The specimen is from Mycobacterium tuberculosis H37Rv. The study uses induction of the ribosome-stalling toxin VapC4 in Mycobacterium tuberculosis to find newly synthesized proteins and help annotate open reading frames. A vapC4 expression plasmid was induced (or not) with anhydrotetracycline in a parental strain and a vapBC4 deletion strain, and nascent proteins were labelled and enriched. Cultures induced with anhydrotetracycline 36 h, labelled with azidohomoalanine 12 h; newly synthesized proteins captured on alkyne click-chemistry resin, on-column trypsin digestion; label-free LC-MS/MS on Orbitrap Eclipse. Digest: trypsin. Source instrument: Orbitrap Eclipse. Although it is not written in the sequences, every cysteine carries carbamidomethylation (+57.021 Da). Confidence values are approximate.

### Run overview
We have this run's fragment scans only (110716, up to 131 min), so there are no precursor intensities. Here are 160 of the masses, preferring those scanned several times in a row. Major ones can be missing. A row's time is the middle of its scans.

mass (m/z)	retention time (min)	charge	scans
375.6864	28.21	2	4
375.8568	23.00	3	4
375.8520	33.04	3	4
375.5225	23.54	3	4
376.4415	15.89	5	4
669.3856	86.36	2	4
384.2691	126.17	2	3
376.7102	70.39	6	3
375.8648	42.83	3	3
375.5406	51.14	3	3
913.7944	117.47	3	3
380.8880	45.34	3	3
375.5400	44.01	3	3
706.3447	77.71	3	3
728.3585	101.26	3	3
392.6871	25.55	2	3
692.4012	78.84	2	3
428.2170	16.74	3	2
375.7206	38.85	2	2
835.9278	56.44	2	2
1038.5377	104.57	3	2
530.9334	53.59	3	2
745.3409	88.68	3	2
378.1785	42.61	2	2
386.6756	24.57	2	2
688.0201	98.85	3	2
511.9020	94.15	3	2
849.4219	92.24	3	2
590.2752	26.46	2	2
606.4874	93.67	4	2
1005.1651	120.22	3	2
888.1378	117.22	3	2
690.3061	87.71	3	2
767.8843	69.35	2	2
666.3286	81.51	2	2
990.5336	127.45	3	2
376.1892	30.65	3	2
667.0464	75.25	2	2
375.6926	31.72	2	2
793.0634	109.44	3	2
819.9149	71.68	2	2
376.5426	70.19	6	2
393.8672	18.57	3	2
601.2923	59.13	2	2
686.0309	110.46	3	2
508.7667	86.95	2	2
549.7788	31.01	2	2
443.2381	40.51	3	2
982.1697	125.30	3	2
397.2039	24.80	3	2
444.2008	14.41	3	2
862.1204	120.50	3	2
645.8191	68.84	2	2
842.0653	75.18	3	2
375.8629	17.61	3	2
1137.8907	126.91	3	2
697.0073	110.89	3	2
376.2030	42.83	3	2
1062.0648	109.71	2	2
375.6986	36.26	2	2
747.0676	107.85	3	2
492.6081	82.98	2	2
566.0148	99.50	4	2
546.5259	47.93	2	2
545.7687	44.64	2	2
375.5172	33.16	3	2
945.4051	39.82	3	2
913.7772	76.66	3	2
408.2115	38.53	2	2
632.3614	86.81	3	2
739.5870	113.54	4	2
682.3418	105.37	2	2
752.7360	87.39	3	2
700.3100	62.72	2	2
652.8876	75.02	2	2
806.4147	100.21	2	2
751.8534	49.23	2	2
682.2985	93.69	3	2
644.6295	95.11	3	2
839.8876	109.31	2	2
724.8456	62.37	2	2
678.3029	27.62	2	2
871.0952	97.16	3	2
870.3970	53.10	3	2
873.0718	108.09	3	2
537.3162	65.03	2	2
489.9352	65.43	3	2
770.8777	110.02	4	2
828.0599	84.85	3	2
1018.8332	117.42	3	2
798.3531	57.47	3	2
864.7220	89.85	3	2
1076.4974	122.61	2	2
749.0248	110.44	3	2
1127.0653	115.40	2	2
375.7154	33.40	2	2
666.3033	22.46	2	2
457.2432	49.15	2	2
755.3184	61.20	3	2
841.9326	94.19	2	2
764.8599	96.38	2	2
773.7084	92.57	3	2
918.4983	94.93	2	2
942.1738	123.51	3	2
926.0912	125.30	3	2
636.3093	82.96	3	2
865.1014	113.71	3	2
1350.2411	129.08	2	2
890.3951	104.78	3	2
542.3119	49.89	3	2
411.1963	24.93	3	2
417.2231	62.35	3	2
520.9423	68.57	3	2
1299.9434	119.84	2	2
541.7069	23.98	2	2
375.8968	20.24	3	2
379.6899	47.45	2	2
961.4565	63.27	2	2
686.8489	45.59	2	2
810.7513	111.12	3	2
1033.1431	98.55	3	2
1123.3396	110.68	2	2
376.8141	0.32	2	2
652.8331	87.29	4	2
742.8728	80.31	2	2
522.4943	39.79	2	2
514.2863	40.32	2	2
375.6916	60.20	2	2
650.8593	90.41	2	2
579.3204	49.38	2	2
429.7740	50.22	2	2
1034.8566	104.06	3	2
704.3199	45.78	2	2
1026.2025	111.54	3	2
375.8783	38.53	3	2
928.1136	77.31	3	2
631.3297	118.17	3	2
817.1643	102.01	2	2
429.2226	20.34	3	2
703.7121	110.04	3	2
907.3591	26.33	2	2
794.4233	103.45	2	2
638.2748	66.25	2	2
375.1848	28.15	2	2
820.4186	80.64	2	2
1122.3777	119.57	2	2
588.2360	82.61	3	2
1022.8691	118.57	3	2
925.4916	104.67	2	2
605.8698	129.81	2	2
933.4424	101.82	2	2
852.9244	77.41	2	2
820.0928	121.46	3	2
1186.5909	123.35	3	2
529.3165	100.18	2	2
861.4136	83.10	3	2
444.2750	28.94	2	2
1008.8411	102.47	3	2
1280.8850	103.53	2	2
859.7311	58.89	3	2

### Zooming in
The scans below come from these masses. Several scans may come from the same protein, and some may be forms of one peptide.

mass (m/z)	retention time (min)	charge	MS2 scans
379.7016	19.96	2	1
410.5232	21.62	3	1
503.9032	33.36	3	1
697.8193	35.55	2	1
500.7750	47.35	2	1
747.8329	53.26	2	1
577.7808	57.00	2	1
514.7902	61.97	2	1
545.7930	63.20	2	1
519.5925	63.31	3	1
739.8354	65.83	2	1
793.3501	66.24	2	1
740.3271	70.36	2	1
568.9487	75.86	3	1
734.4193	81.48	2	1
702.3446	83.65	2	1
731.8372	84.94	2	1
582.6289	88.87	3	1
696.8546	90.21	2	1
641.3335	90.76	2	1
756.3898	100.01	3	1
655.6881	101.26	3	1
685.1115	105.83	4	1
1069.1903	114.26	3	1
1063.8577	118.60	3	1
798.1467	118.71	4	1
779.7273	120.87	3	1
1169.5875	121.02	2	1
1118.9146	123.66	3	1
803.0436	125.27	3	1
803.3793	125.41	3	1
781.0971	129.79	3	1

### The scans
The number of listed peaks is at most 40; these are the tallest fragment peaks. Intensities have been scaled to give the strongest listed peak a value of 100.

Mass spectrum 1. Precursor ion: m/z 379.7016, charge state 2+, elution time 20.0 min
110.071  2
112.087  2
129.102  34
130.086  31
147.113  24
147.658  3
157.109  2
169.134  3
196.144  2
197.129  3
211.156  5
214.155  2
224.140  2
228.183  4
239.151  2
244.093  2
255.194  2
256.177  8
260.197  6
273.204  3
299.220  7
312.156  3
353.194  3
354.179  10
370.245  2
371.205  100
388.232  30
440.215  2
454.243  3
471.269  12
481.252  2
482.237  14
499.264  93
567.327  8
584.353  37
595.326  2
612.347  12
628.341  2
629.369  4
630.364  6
Ranked matches:
* HGGFVNK	0.60
Ions assigned:
ion	m/z
y1	147.113
y1-H2O	129.102
y1-NH3	130.086
imm. H	110.071

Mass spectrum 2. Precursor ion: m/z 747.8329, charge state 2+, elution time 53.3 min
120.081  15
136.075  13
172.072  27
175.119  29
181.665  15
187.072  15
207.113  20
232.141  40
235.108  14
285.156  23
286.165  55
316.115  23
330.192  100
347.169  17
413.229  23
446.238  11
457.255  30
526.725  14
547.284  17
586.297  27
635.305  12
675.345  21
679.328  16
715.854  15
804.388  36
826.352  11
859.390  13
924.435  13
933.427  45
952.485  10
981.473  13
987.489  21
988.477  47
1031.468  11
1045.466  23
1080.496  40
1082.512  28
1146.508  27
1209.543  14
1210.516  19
Ranked matches:
* NGITGPELM[Oxidation]DEM[Oxidation]R	0.90
Ions assigned:
ion	m/z
y1	175.119
y6	826.352
y8^2	526.725
y10	1210.516
b2	172.072
b3	285.156
y9-CH4SO	1045.466
y10-CH4SO	1146.508

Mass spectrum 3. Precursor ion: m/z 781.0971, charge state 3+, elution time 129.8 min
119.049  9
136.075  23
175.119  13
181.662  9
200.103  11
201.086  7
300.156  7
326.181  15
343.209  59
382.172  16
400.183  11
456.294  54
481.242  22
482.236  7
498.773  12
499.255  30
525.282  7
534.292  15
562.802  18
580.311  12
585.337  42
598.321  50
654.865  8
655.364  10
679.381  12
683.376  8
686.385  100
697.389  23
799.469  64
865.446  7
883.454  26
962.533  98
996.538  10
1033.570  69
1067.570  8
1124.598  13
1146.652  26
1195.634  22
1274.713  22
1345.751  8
Ranked matches:
* EAAQVVVGELAGALAYLTELPAR	0.99
Ions assigned:
ion	m/z
y1	175.119
y3	343.209
y4	456.294
y5	585.337
y6	686.385
y7	799.469
y8	962.533
y9	1033.570
y10	1146.652
y12	1274.713
y13	1345.751
b2	201.086
b4	400.183
b5	499.255
b6	598.321
b7	697.389
b9	883.454
b10	996.538
b11	1067.570
b12	1124.598
b13	1195.634
y3-NH3	326.181
b4-H2O	382.172
b5-H2O	481.242
b6-H2O	580.311
b7-H2O	679.381
b9-H2O	865.446
AQ internal	200.103
GEL internal	300.156
imm. Y	136.075

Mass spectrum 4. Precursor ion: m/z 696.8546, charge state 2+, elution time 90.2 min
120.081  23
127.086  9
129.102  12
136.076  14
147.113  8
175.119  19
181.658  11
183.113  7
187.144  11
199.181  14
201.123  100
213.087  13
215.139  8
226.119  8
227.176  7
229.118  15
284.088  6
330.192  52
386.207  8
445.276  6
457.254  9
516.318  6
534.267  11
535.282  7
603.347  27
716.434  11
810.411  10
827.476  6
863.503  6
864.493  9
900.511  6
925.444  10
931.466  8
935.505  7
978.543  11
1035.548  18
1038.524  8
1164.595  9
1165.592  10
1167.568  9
Ranked matches:
* DIEGDFISANLAK	0.99
Ions assigned:
ion	m/z
y1	147.113
y4	445.276
y5	516.318
y6	603.347
y7	716.434
y8	863.503
y9	978.543
y10	1035.548
y11	1164.595
b2	229.118
y1-H2O	129.102
a2	201.123
ISAN internal	386.207
imm. F	120.081
y11 13C	1165.592

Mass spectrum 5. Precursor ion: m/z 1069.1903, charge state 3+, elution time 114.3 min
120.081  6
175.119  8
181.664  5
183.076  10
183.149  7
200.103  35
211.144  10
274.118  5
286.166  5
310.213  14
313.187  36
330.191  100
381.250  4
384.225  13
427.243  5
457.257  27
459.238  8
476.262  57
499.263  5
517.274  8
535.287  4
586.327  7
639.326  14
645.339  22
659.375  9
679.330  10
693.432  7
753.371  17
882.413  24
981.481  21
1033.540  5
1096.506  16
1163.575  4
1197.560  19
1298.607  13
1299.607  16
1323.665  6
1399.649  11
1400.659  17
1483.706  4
Ranked matches:
* AQLAPLVFEGTSFGGALM[Oxidation]TTTDVENYPGFR	0.90
Ions assigned:
ion	m/z
y1	175.119
y4	476.262
y5	639.326
y6	753.371
y7	882.413
y8	981.481
y9	1096.506
y10	1197.560
y11	1298.607
y12	1399.649
b2	200.103
b3	313.187
b4	384.225
b7	693.432
y4-NH3	459.238
b2-NH3	183.076
PL-CO internal	183.149
PL internal	211.144
PLV internal	310.213
APLV internal	381.250
PLVFE internal	586.327
imm. F	120.081
y11 13C	1299.607
y12 13C	1400.659

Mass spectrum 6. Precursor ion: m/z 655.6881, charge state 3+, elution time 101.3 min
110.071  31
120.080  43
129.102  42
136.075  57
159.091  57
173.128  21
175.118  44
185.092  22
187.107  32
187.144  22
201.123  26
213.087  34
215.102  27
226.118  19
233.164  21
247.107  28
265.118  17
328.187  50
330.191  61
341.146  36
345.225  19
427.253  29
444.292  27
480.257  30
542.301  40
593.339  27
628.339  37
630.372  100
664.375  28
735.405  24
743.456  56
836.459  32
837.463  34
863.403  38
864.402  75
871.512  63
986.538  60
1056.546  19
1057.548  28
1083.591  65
Ranked matches:
* DVIVIGSGPAGYTAALYAAR	0.99
Ions assigned:
ion	m/z
y1	175.118
y4	480.257
y5	593.339
y6	664.375
y7	735.405
y8	836.459
y10	1056.546
b2	215.102
b3	328.187
b4	427.253
a2	187.107
GPA internal	226.118
imm. Y	136.075
y8 13C	837.463

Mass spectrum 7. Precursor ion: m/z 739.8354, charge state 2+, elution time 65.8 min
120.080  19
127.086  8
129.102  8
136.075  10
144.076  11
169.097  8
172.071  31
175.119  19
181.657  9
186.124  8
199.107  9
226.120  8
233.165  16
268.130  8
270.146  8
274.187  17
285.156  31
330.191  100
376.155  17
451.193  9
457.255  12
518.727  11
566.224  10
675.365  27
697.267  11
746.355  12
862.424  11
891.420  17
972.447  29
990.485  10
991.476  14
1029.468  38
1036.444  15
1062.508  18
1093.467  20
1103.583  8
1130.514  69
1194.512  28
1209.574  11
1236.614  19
Against scan 2, the neutral mass is about 15.99 Da lighter. Recurring here: scan 2's b2, b3 and y1. Moved by the same mass, divided by the ion's charge: scan 2's y8^2 to 518.727, y10 to 1194.512.
Ranked matches:
* NGITGPELMDEM[Oxidation]R	0.98
Ions assigned:
ion	m/z
y1	175.119
y3	451.193
y4	566.224
y5	697.267
y8	1036.444
y8^2	518.727
y9	1093.467
y10	1194.512
b2	172.071
b3	285.156
y6-CH4SO	746.355
y8-CH4SO	972.447
y9-CH4SO	1029.468
y10-CH4SO	1130.514
b3-NH3	268.130
a2	144.076

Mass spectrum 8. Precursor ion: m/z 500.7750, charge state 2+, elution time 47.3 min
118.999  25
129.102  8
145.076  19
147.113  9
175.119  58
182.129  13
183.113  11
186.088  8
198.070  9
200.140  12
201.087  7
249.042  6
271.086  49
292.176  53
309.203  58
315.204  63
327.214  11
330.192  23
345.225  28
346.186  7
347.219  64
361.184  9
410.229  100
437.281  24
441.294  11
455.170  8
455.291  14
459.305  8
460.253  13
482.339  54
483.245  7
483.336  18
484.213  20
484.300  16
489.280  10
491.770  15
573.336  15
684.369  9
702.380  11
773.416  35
Ranked matches:
* QVAELVADR	0.99
Ions assigned:
ion	m/z
y1	175.119
y3	361.184
y4	460.253
y5	573.336
y6	702.380
y7	773.416
y6-H2O	684.369
a2	200.140
parent-H2O^2	491.770

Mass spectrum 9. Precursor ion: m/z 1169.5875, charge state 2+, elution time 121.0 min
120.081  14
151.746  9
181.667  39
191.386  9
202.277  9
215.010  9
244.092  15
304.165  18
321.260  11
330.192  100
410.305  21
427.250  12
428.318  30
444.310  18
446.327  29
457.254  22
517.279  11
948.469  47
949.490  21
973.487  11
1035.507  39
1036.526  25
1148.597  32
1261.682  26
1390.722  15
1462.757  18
Ranked matches:
* AGDVGAYELAELLSPSLFAEER with an M+1 precursor	0.90
Ions assigned:
ion	m/z
y2	304.165
y8	948.469
y9	1035.507
y10	1148.597
y11	1261.682
y12	1390.722
b3	244.092
imm. F	120.081

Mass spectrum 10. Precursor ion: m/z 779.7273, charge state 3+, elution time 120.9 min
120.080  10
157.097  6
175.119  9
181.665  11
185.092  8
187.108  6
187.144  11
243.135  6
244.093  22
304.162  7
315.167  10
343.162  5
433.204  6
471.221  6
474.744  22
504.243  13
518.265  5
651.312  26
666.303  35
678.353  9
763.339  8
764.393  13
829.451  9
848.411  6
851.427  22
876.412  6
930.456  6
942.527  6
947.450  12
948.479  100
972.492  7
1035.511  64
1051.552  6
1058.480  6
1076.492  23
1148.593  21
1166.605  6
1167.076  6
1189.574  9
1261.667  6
Ranked matches:
* AGDVGAYELAELLSPSLFAEER	0.99
Ions assigned:
ion	m/z
y1	175.119
y2	304.162
y3	433.204
y4	504.243
y5	651.312
y6	764.393
y7	851.427
y8	948.479
y8^2	474.744
y9	1035.511
y9^2	518.265
y10	1148.593
y11	1261.667
b3	244.093
b4	343.162
b6	471.221
b9	876.412
b10	947.450
b11	1076.492
b12	1189.574
b11-H2O	1058.480
a4	315.167
a9	848.411
VG internal	157.097
SP internal	185.092
EL internal	243.135
imm. F	120.080

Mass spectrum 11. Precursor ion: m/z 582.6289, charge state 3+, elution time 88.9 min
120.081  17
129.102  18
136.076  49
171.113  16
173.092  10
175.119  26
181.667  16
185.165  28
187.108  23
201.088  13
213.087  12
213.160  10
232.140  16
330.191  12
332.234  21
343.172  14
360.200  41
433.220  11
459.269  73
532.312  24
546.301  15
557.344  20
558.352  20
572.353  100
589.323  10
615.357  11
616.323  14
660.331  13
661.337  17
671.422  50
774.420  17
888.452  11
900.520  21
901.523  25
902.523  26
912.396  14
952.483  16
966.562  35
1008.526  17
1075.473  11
Ranked matches:
* EAIDVDPDGYVLVQGR	0.99
Ions assigned:
ion	m/z
y1	175.119
y2	232.140
y3	360.200
y4	459.269
y5	572.353
y6	671.422
b2	201.088
b9	912.396
y3-NH3	343.172
a2	173.092
VL-CO internal	185.165
DP internal	213.087
VL internal	213.160
imm. Y	136.076

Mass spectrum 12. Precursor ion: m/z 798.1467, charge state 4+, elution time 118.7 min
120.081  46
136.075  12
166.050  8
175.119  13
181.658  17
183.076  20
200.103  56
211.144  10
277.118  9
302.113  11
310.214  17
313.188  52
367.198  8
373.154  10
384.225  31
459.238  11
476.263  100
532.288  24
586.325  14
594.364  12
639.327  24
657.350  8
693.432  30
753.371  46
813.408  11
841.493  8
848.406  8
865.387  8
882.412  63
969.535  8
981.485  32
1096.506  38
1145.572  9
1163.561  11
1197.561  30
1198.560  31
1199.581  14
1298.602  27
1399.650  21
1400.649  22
Relative to scan 5, this peptide measures about 15.99 Da lighter. Recurring here: scan 5's y5, y6, y7, y8, y9, y10, y11 and y12.
Ranked matches:
* AQLAPLVFEGTSFGGALMTTTDVENYPGFR	0.99
Ions assigned:
ion	m/z
y1	175.119
y4	476.263
y5	639.327
y6	753.371
y7	882.412
y8	981.485
y9	1096.506
y10	1197.561
y11	1298.602
y12	1399.650
b2	200.103
b3	313.188
b4	384.225
b6	594.364
b7	693.432
b9	969.535
y4-NH3	459.238
y7-NH3	865.387
b2-NH3	183.076
b4-NH3	367.198
PL internal	211.144
FE internal	277.118
PLV internal	310.214
PLVFE internal	586.325
imm. F	120.081
imm. Y	136.075
y10 13C	1198.560
y12 13C	1400.649

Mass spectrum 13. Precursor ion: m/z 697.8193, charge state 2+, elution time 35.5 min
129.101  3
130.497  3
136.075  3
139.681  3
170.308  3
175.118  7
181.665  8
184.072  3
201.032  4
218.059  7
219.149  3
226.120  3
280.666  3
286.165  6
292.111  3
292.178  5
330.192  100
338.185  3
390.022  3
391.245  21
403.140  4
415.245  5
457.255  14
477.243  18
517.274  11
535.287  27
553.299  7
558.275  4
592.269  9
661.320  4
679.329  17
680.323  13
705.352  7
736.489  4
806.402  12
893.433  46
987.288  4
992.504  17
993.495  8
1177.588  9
Ranked matches:
* GCGQVSTIDGSTGR	0.99
Ions assigned:
ion	m/z
y1	175.118
y5	477.243
y6	592.269
y7	705.352
y8	806.402
y9	893.433
y10	992.504
y12	1177.588
b2	218.059
b4	403.140

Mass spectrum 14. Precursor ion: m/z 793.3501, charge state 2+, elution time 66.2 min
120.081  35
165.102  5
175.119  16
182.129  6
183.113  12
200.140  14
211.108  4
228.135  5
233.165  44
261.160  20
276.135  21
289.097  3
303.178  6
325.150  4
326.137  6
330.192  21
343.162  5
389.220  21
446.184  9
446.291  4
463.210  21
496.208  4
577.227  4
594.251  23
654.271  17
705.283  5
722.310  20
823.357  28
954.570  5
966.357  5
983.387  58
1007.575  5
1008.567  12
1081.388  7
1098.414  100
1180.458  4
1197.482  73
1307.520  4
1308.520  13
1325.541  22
Ranked matches:
* LFQVDCTQMCQR	0.99
Ions assigned:
ion	m/z
y1	175.119
y2	303.178
y3	463.210
y4	594.251
y5	722.310
y6	823.357
y7	983.387
y8	1098.414
y9	1197.482
y10	1325.541
b2	261.160
b3	389.220
y3-NH3	446.184
y4-NH3	577.227
y5-NH3	705.283
y7-NH3	966.357
y8-NH3	1081.388
y9-NH3	1180.458
y10-NH3	1308.520
y10-H2O^2	654.271
a2	233.165
QV-CO internal	200.140
QV internal	228.135
FQ internal	276.135
CQ internal	289.097
QVD internal	343.162
imm. F	120.081

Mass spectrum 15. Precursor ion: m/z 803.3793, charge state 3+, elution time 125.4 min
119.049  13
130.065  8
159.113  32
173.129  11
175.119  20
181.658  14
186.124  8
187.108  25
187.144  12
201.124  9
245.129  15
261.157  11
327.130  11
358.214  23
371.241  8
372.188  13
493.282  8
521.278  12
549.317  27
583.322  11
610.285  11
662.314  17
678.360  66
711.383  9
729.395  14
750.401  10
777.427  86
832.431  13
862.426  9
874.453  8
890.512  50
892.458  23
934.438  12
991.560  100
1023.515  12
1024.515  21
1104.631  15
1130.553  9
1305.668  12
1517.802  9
Ranked matches:
* AASLLDEDMDALEEAWETAGLR with an M+2 precursor	0.40
Ions assigned:
ion	m/z
y1	175.119
y7	832.431

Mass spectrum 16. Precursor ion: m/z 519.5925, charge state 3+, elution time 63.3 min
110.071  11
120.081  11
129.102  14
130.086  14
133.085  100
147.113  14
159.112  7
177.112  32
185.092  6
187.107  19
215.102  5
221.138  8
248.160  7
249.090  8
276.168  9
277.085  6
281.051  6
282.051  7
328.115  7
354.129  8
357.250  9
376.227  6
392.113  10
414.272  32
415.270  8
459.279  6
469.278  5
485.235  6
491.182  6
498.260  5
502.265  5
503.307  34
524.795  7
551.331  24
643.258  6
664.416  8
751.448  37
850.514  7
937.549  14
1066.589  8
Ranked matches:
* M[Oxidation]EDVESVSLHGPLK	0.99
Ions assigned:
ion	m/z
y1	147.113
y3	357.250
y4	414.272
y5	551.331
y5^2	276.168
y6	664.416
y7	751.448
y7^2	376.227
y8	850.514
y9	937.549
y9^2	469.278
y10	1066.589
b2	277.085
b3	392.113
b4	491.182
y1-H2O	129.102
y1-NH3	130.086
y10-H2O^2	524.795
b3-CH4SO	328.115
b6-CH4SO	643.258
a2	249.090
parent-CH4SO^3	498.260
SV-CO internal	159.112
SV internal	187.107
DV internal	215.102
imm. H	110.071

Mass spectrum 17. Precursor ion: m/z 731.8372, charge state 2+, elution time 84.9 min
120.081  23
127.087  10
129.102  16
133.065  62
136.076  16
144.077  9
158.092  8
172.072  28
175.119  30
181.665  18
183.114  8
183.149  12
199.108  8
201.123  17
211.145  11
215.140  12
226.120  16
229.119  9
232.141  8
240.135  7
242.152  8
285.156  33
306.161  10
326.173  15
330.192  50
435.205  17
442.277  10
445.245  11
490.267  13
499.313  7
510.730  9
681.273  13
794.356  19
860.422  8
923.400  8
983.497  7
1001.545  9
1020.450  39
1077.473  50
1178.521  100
Relative to scan 7, the neutral mass is about 16.00 Da lighter. The peaks in common include scan 7's b2, b3 and y1. Shifted by that mass, divided by the ion's charge: scan 7's y3 to 435.205, y5 to 681.273, y8 to 1020.450, y8^2 to 510.730, y9 to 1077.473.
Ranked matches:
* NGITGPELMDEMR	0.99
Ions assigned:
ion	m/z
y1	175.119
y2	306.161
y3	435.205
y5	681.273
y6	794.356
y7	923.400
y8	1020.450
y8^2	510.730
y9	1077.473
y10	1178.521
b2	172.072
b3	285.156
y1-NH3	158.092
a2	144.077
IT internal	215.140

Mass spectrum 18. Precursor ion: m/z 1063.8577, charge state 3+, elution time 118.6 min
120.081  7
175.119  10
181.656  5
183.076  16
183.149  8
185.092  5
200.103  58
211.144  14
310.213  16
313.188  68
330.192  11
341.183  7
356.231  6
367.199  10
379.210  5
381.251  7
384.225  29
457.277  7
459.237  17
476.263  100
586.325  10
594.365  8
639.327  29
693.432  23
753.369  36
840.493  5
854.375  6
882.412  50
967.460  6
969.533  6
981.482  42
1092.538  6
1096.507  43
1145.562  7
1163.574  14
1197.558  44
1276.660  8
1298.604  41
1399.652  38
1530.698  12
The same neutral mass as scan 12, at another charge and at about the same time. The peaks in common include that scan's y5, y6, y7, y8, y9, y10, y11 and y12.
Ranked matches:
* AQLAPLVFEGTSFGGALMTTTDVENYPGFR	0.99
Ions assigned:
ion	m/z
y1	175.119
y3	379.210
y4	476.263
y5	639.327
y6	753.369
y7	882.412
y8	981.482
y9	1096.507
y10	1197.558
y11	1298.604
y12	1399.652
y13	1530.698
b2	200.103
b3	313.188
b4	384.225
b6	594.365
b7	693.432
b8	840.493
y4-NH3	459.237
b2-NH3	183.076
b4-NH3	367.199
a4	356.231
PL-CO internal	183.149
PL internal	211.144
PLV internal	310.213
APLV internal	381.251
PLVFE internal	586.325
imm. F	120.081

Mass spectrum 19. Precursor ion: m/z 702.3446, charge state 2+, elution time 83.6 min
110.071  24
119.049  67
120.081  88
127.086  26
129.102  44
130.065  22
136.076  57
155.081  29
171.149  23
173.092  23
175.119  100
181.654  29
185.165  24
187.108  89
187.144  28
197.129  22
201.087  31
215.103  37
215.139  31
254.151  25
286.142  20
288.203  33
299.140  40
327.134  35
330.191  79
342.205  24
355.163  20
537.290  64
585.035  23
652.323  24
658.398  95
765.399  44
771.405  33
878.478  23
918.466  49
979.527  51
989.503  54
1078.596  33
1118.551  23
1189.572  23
Ranked matches:
* DVAEAFARDPEAI	0.90
Ions assigned:
ion	m/z
y7	771.405
y8	918.466
y9	989.503
y10	1118.551
y11	1189.572
b2	215.103
b3	286.142
a2	187.108
imm. F	120.081

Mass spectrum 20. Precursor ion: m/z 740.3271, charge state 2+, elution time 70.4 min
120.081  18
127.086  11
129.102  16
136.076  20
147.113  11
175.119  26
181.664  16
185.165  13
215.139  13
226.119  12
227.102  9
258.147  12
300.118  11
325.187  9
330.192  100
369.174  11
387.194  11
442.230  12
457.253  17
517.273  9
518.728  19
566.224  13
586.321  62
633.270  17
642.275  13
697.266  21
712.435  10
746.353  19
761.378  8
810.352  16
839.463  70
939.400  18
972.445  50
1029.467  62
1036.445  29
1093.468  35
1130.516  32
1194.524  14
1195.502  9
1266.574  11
Against scan 7, this peptide measures about 0.98 Da heavier. Shared peaks include scan 7's y1, y4, y5, y8, y8^2, y9 and y10.
Ranked matches:
* N[Deamidated]GITGPELMDEM[Oxidation]R	0.95
Ions assigned:
ion	m/z
y1	175.119
y4	566.224
y5	697.266
y6	810.352
y7	939.400
y8	1036.445
y8^2	518.728
y9	1093.468
y10	1194.524
b4	387.194
b10	1029.467
y5-CH4SO	633.270
y6-CH4SO	746.353
y8-CH4SO	972.445
y10-CH4SO	1130.516
b4-H2O	369.174
a3	258.147

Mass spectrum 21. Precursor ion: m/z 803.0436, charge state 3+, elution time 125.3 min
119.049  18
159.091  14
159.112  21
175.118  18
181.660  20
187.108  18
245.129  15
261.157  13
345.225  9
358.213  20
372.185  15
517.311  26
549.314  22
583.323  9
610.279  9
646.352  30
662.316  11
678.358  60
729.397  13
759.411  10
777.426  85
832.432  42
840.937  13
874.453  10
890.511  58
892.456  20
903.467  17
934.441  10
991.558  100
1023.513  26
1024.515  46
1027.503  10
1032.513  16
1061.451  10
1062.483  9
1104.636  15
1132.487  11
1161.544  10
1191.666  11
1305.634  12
Ranked matches:
* AASLLDEDMDALEEAWETAGLR with an M+1 precursor	0.90
Ions assigned:
ion	m/z
y1	175.118
y3	345.225
y5	517.311
y6	646.352
y7	832.432
y8	903.467
y9	1032.513
y10	1161.544
b10	1061.451
b11	1132.487
imm. W	159.091

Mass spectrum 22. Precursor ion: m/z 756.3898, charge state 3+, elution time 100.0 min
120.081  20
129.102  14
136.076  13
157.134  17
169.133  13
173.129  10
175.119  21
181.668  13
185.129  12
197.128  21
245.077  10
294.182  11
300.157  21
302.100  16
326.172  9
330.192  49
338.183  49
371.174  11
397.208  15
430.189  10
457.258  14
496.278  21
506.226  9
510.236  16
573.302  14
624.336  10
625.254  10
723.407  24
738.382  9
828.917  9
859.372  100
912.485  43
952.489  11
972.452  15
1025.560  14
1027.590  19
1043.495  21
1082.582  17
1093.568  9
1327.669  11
Ranked matches:
* VPVEAVQPGFSLAIPHDGDYR	0.98
Ions assigned:
ion	m/z
y1	175.119
y2	338.183
y4	510.236
y5	625.254
y7	859.372
y7^2	430.189
y8	972.452
y9	1043.495
b2	197.128
b5	496.278
b7	723.407
b11-H2O	1093.568
a2	169.133
LA-CO internal	157.134
LA internal	185.129
VEA internal	300.157
PVE internal	326.172
PVEA internal	397.208
PGFSLA internal	573.302
PVEAVQ internal	624.336
imm. F	120.081
imm. Y	136.076

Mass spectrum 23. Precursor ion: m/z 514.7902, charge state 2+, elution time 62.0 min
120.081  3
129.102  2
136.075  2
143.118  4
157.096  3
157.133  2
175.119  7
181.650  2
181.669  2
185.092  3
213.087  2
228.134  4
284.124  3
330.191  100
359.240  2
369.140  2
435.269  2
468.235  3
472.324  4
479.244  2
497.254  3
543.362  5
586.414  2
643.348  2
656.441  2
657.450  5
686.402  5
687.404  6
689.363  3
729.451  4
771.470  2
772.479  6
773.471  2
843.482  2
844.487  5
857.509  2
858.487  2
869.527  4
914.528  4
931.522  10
Ranked matches:
* PSDSVAIALR	0.99
Ions assigned:
ion	m/z
y1	175.119
y3	359.240
y4	472.324
y5	543.362
y8	844.487
y9	931.522
b2	185.092
b4-H2O	369.140
a2	157.096

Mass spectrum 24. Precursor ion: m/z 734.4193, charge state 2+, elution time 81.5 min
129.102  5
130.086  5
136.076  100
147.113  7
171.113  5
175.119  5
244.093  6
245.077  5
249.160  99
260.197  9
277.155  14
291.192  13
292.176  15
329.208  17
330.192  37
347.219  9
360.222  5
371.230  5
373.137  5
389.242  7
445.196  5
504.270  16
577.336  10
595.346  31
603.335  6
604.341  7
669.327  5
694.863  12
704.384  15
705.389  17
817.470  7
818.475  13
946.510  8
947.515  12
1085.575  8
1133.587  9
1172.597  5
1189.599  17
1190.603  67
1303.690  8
Ranked matches:
* AVVIGNGNVALDVAR	0.60
Ions assigned:
ion	m/z
y1	175.119
y11	1085.575
b2	171.113
Apparently also in the isolation window: YLGGEELTVDEIK/2 at m/z 733.38, with y1 147.113, y2 260.197, b2 277.155, y3 389.242, y4 504.270, y5 603.335, y6 704.384, y7 817.470, y8 946.510, y11 1189.599

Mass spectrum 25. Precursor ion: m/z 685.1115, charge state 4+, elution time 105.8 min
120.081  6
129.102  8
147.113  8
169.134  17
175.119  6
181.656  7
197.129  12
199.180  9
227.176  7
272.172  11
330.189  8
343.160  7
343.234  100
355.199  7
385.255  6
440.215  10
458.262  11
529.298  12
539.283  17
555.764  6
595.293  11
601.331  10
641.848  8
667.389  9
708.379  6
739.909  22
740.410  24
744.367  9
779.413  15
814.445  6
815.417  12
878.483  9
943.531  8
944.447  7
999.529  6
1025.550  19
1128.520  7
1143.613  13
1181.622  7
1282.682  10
Ranked matches:
* VRDTNTGAETTLPVTGVFVAIGHEPR	0.99
Ions assigned:
ion	m/z
y1	175.119
y2	272.172
y5	595.293
y6	708.379
y7	779.413
y8	878.483
y9	1025.550
y12	1282.682
y12^2	641.848
y14^2	739.909
b7	744.367
b9	944.447
b2-NH3^2	120.081
b11-H2O	1128.520
PVTG internal	355.199
PVTGVF internal	601.331
y14^2 13C	740.410

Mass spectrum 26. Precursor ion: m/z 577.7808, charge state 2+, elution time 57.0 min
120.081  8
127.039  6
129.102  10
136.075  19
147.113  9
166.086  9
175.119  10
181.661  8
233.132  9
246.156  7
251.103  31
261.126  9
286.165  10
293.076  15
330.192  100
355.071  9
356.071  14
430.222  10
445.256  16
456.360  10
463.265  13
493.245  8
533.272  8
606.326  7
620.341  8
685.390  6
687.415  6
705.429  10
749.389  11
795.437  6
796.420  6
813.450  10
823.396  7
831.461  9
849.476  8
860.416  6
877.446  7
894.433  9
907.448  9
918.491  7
Ranked matches:
* M[Oxidation]LAYGEIDAR	0.90
Ions assigned:
ion	m/z
y1	175.119
y2	246.156
y7	823.396
y8	894.433
b2	261.126
a2	233.132
imm. Y	136.075

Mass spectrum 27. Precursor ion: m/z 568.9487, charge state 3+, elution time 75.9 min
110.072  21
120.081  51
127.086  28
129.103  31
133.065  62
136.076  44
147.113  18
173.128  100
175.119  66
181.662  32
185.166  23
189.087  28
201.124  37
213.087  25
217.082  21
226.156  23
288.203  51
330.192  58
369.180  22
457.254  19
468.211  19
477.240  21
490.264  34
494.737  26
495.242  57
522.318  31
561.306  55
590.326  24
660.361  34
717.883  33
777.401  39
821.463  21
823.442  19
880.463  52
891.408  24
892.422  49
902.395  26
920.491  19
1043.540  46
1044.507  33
Ranked matches:
* APSM[Oxidation]EEVAAAAVAVTDR with an M+1 precursor	0.75
* SISSGMVYGTAEPLHR	0.15
More than one sequence is compatible with the scan.
Ions assigned (best match):
ion	m/z
y1	175.119
y4	490.264
y5	561.306
y6	660.361
b9	902.395
b5-CH4SO	468.211

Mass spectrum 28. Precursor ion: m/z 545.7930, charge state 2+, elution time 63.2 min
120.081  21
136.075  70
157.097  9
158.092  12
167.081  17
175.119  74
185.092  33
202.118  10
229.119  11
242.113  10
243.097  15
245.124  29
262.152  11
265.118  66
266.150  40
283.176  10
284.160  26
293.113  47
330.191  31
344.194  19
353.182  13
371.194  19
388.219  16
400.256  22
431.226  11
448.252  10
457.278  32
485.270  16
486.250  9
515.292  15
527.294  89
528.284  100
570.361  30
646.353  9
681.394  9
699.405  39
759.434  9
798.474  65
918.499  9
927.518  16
Ranked matches:
* YEVELGPGVK	0.99
Ions assigned:
ion	m/z
y4	400.256
y5	457.278
y6	570.361
y7	699.405
y8	798.474
y9	927.518
b2	293.113
y7-H2O	681.394
a2	265.118
imm. Y	136.075

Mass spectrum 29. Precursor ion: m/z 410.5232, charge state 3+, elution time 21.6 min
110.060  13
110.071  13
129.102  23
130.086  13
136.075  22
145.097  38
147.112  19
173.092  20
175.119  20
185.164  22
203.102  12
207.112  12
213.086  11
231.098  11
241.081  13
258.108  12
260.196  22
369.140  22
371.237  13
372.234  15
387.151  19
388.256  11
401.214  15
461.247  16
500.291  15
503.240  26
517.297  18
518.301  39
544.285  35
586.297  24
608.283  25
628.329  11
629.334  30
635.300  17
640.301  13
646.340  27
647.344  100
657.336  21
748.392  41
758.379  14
Ranked matches:
* SM[Oxidation]GAQVHPCAR	0.90
Ions assigned:
ion	m/z
y1	175.119
y4	503.240
y5	640.301
imm. H	110.071

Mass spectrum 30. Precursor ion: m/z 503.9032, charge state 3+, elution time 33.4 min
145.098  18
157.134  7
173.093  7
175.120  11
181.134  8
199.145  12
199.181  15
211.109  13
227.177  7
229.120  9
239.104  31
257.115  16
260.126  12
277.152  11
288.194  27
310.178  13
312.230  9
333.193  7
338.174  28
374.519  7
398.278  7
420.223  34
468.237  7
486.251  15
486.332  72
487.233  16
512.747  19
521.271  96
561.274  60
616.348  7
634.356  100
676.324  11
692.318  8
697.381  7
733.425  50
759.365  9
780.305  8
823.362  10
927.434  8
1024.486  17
Ranked matches:
* TADTPPDDSGGLHAR	0.90
Ions assigned:
ion	m/z
y1	175.120
y7	697.381
y9	927.434
y10	1024.486
y10^2	512.747
y11^2	561.274
b2	173.093
a2	145.098
a3	260.126

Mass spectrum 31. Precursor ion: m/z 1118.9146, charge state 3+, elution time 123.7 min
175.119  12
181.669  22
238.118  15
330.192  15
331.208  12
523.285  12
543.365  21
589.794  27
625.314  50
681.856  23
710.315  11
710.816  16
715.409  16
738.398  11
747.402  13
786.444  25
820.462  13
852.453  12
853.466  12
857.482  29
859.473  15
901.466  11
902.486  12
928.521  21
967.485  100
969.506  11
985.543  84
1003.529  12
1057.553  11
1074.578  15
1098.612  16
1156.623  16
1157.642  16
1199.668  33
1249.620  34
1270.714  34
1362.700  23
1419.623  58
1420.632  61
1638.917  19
Ranked matches:
* VGVPIYVEEAVLAQAGLLIPDESDEEATTAVR	0.60
Ions assigned:
ion	m/z
y1	175.119
y7	747.402
y13	1419.623
y13^2	710.315
y24^2	1249.620
b8	857.482
b10	1057.553
b11	1156.623
y13^2 13C	710.816
y13 13C	1420.632

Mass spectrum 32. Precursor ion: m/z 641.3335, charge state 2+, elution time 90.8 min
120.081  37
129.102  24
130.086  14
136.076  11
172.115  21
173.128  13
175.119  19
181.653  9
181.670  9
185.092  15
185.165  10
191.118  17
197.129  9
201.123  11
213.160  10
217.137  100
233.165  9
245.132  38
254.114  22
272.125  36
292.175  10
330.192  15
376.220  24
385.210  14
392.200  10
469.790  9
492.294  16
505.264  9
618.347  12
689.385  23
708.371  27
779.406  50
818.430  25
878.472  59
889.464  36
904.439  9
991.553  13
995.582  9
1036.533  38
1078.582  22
Ranked matches: unknown
Part of the spectrum fits: MLFAEALETQK/2 at m/z 640.83, with b2 245.132, y3 376.220, b3 392.200, y4 505.264, y5 618.347, y6 689.385, y7 818.430, y8 889.464, y9 1036.533

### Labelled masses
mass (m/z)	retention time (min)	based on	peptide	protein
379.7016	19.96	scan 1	HGGFVNK (uncertain)	Probable conserved transmembrane protein (I6X7Z3), if the peptide is right
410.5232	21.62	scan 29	SM[Oxidation]GAQVHPCAR	holA
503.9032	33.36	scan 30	TADTPPDDSGGLHAR	Probable conserved transmembrane protein rich in alanine and arginine and proline (O06278)
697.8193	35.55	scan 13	GCGQVSTIDGSTGR	Conserved alanine valine rich protein (O05854)
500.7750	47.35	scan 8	QVAELVADR	holA
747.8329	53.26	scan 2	NGITGPELM[Oxidation]DEM[Oxidation]R	trxB
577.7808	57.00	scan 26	M[Oxidation]LAYGEIDAR	Conserved alanine valine rich protein (O05854)
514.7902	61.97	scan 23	PSDSVAIALR	Rv1829
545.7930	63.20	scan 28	YEVELGPGVK	ftsK
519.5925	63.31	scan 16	M[Oxidation]EDVESVSLHGPLK	trxB
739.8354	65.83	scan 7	NGITGPELMDEM[Oxidation]R	trxB
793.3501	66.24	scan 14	LFQVDCTQMCQR	Uncharacterized protein (A0A066RVX7)
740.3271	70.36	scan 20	N[Deamidated]GITGPELMDEM[Oxidation]R	trxB
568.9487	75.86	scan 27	APSM[Oxidation]EEVAAAAVAVTDR with an M+1 precursor (uncertain)	Cobalamin-independent methionine synthase MetE C-terminal/archaeal domain-containing protein (I6YAW3), if the peptide is right
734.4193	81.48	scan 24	AVVIGNGNVALDVAR (uncertain)	fprA, if the peptide is right
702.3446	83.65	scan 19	DVAEAFARDPEAI	Cobalamin-independent methionine synthase MetE C-terminal/archaeal domain-containing protein (I6YAW3)
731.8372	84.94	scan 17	NGITGPELMDEMR	trxB
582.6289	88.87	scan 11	EAIDVDPDGYVLVQGR	trxB
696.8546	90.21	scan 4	DIEGDFISANLAK	ftsK
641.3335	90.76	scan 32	unknown	-
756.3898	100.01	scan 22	VPVEAVQPGFSLAIPHDGDYR	Uncharacterized protein (A0A066RVX7)
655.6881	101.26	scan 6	DVIVIGSGPAGYTAALYAAR	trxB
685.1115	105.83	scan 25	VRDTNTGAETTLPVTGVFVAIGHEPR	trxB
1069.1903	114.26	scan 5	AQLAPLVFEGTSFGGALM[Oxidation]TTTDVENYPGFR	trxB
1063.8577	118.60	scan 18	AQLAPLVFEGTSFGGALMTTTDVENYPGFR	trxB
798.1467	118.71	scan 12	AQLAPLVFEGTSFGGALMTTTDVENYPGFR	trxB
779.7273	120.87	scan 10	AGDVGAYELAELLSPSLFAEER	holA
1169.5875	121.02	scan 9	AGDVGAYELAELLSPSLFAEER with an M+1 precursor	holA
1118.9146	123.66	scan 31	VGVPIYVEEAVLAQAGLLIPDESDEEATTAVR (uncertain)	Rv1829, if the peptide is right
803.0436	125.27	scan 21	AASLLDEDMDALEEAWETAGLR with an M+1 precursor	Cobalamin-independent methionine synthase MetE C-terminal/archaeal domain-containing protein (I6YAW3)
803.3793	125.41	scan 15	AASLLDEDMDALEEAWETAGLR with an M+2 precursor (only a guess)	Cobalamin-independent methionine synthase MetE C-terminal/archaeal domain-containing protein (I6YAW3), if the peptide is right
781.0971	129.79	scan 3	EAAQVVVGELAGALAYLTELPAR	Cobalamin-independent methionine synthase MetE C-terminal/archaeal domain-containing protein (I6YAW3)

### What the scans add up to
- Scans 2, 5, 6, 7, 11, 12, 16, 17, 18, 20 and 25: 6 peptides of Thioredoxin reductase (trxB, P9WHH1). These scans cover residues 16-78, 90-103, 228-253 and 259-274 of its 335 residues.
- Scans 3, 19 and 21: 3 peptides of Cobalamin-independent methionine synthase MetE C-terminal/archaeal domain-containing protein (Rv3015c, I6YAW3). These scans cover residues 20-42, 81-102 and 325-337 of its 337 residues. Scans 15 and 27 may belong here too.
- Scans 4 and 28: 2 peptides of DNA translocase FtsK (ftsK, P9WNA3). These scans cover residues 395-404 and 473-485 of its 831 residues.
- Scans 8, 9, 10 and 29: 3 peptides of Probable DNA polymerase III subunit delta (holA, P71730). These scans cover residues 45-66, 116-126 and 312-320 of its 322 residues.
- Scans 13 and 26: 2 peptides of Conserved alanine valine rich protein (Rv3212, O05854). These scans cover residues 128-141 and 181-190 of its 407 residues.
- Scans 14 and 22: 2 peptides of Uncharacterized protein (A4S10_01059, A0A066RVX7). These scans cover residues 10-42 of its 83 residues.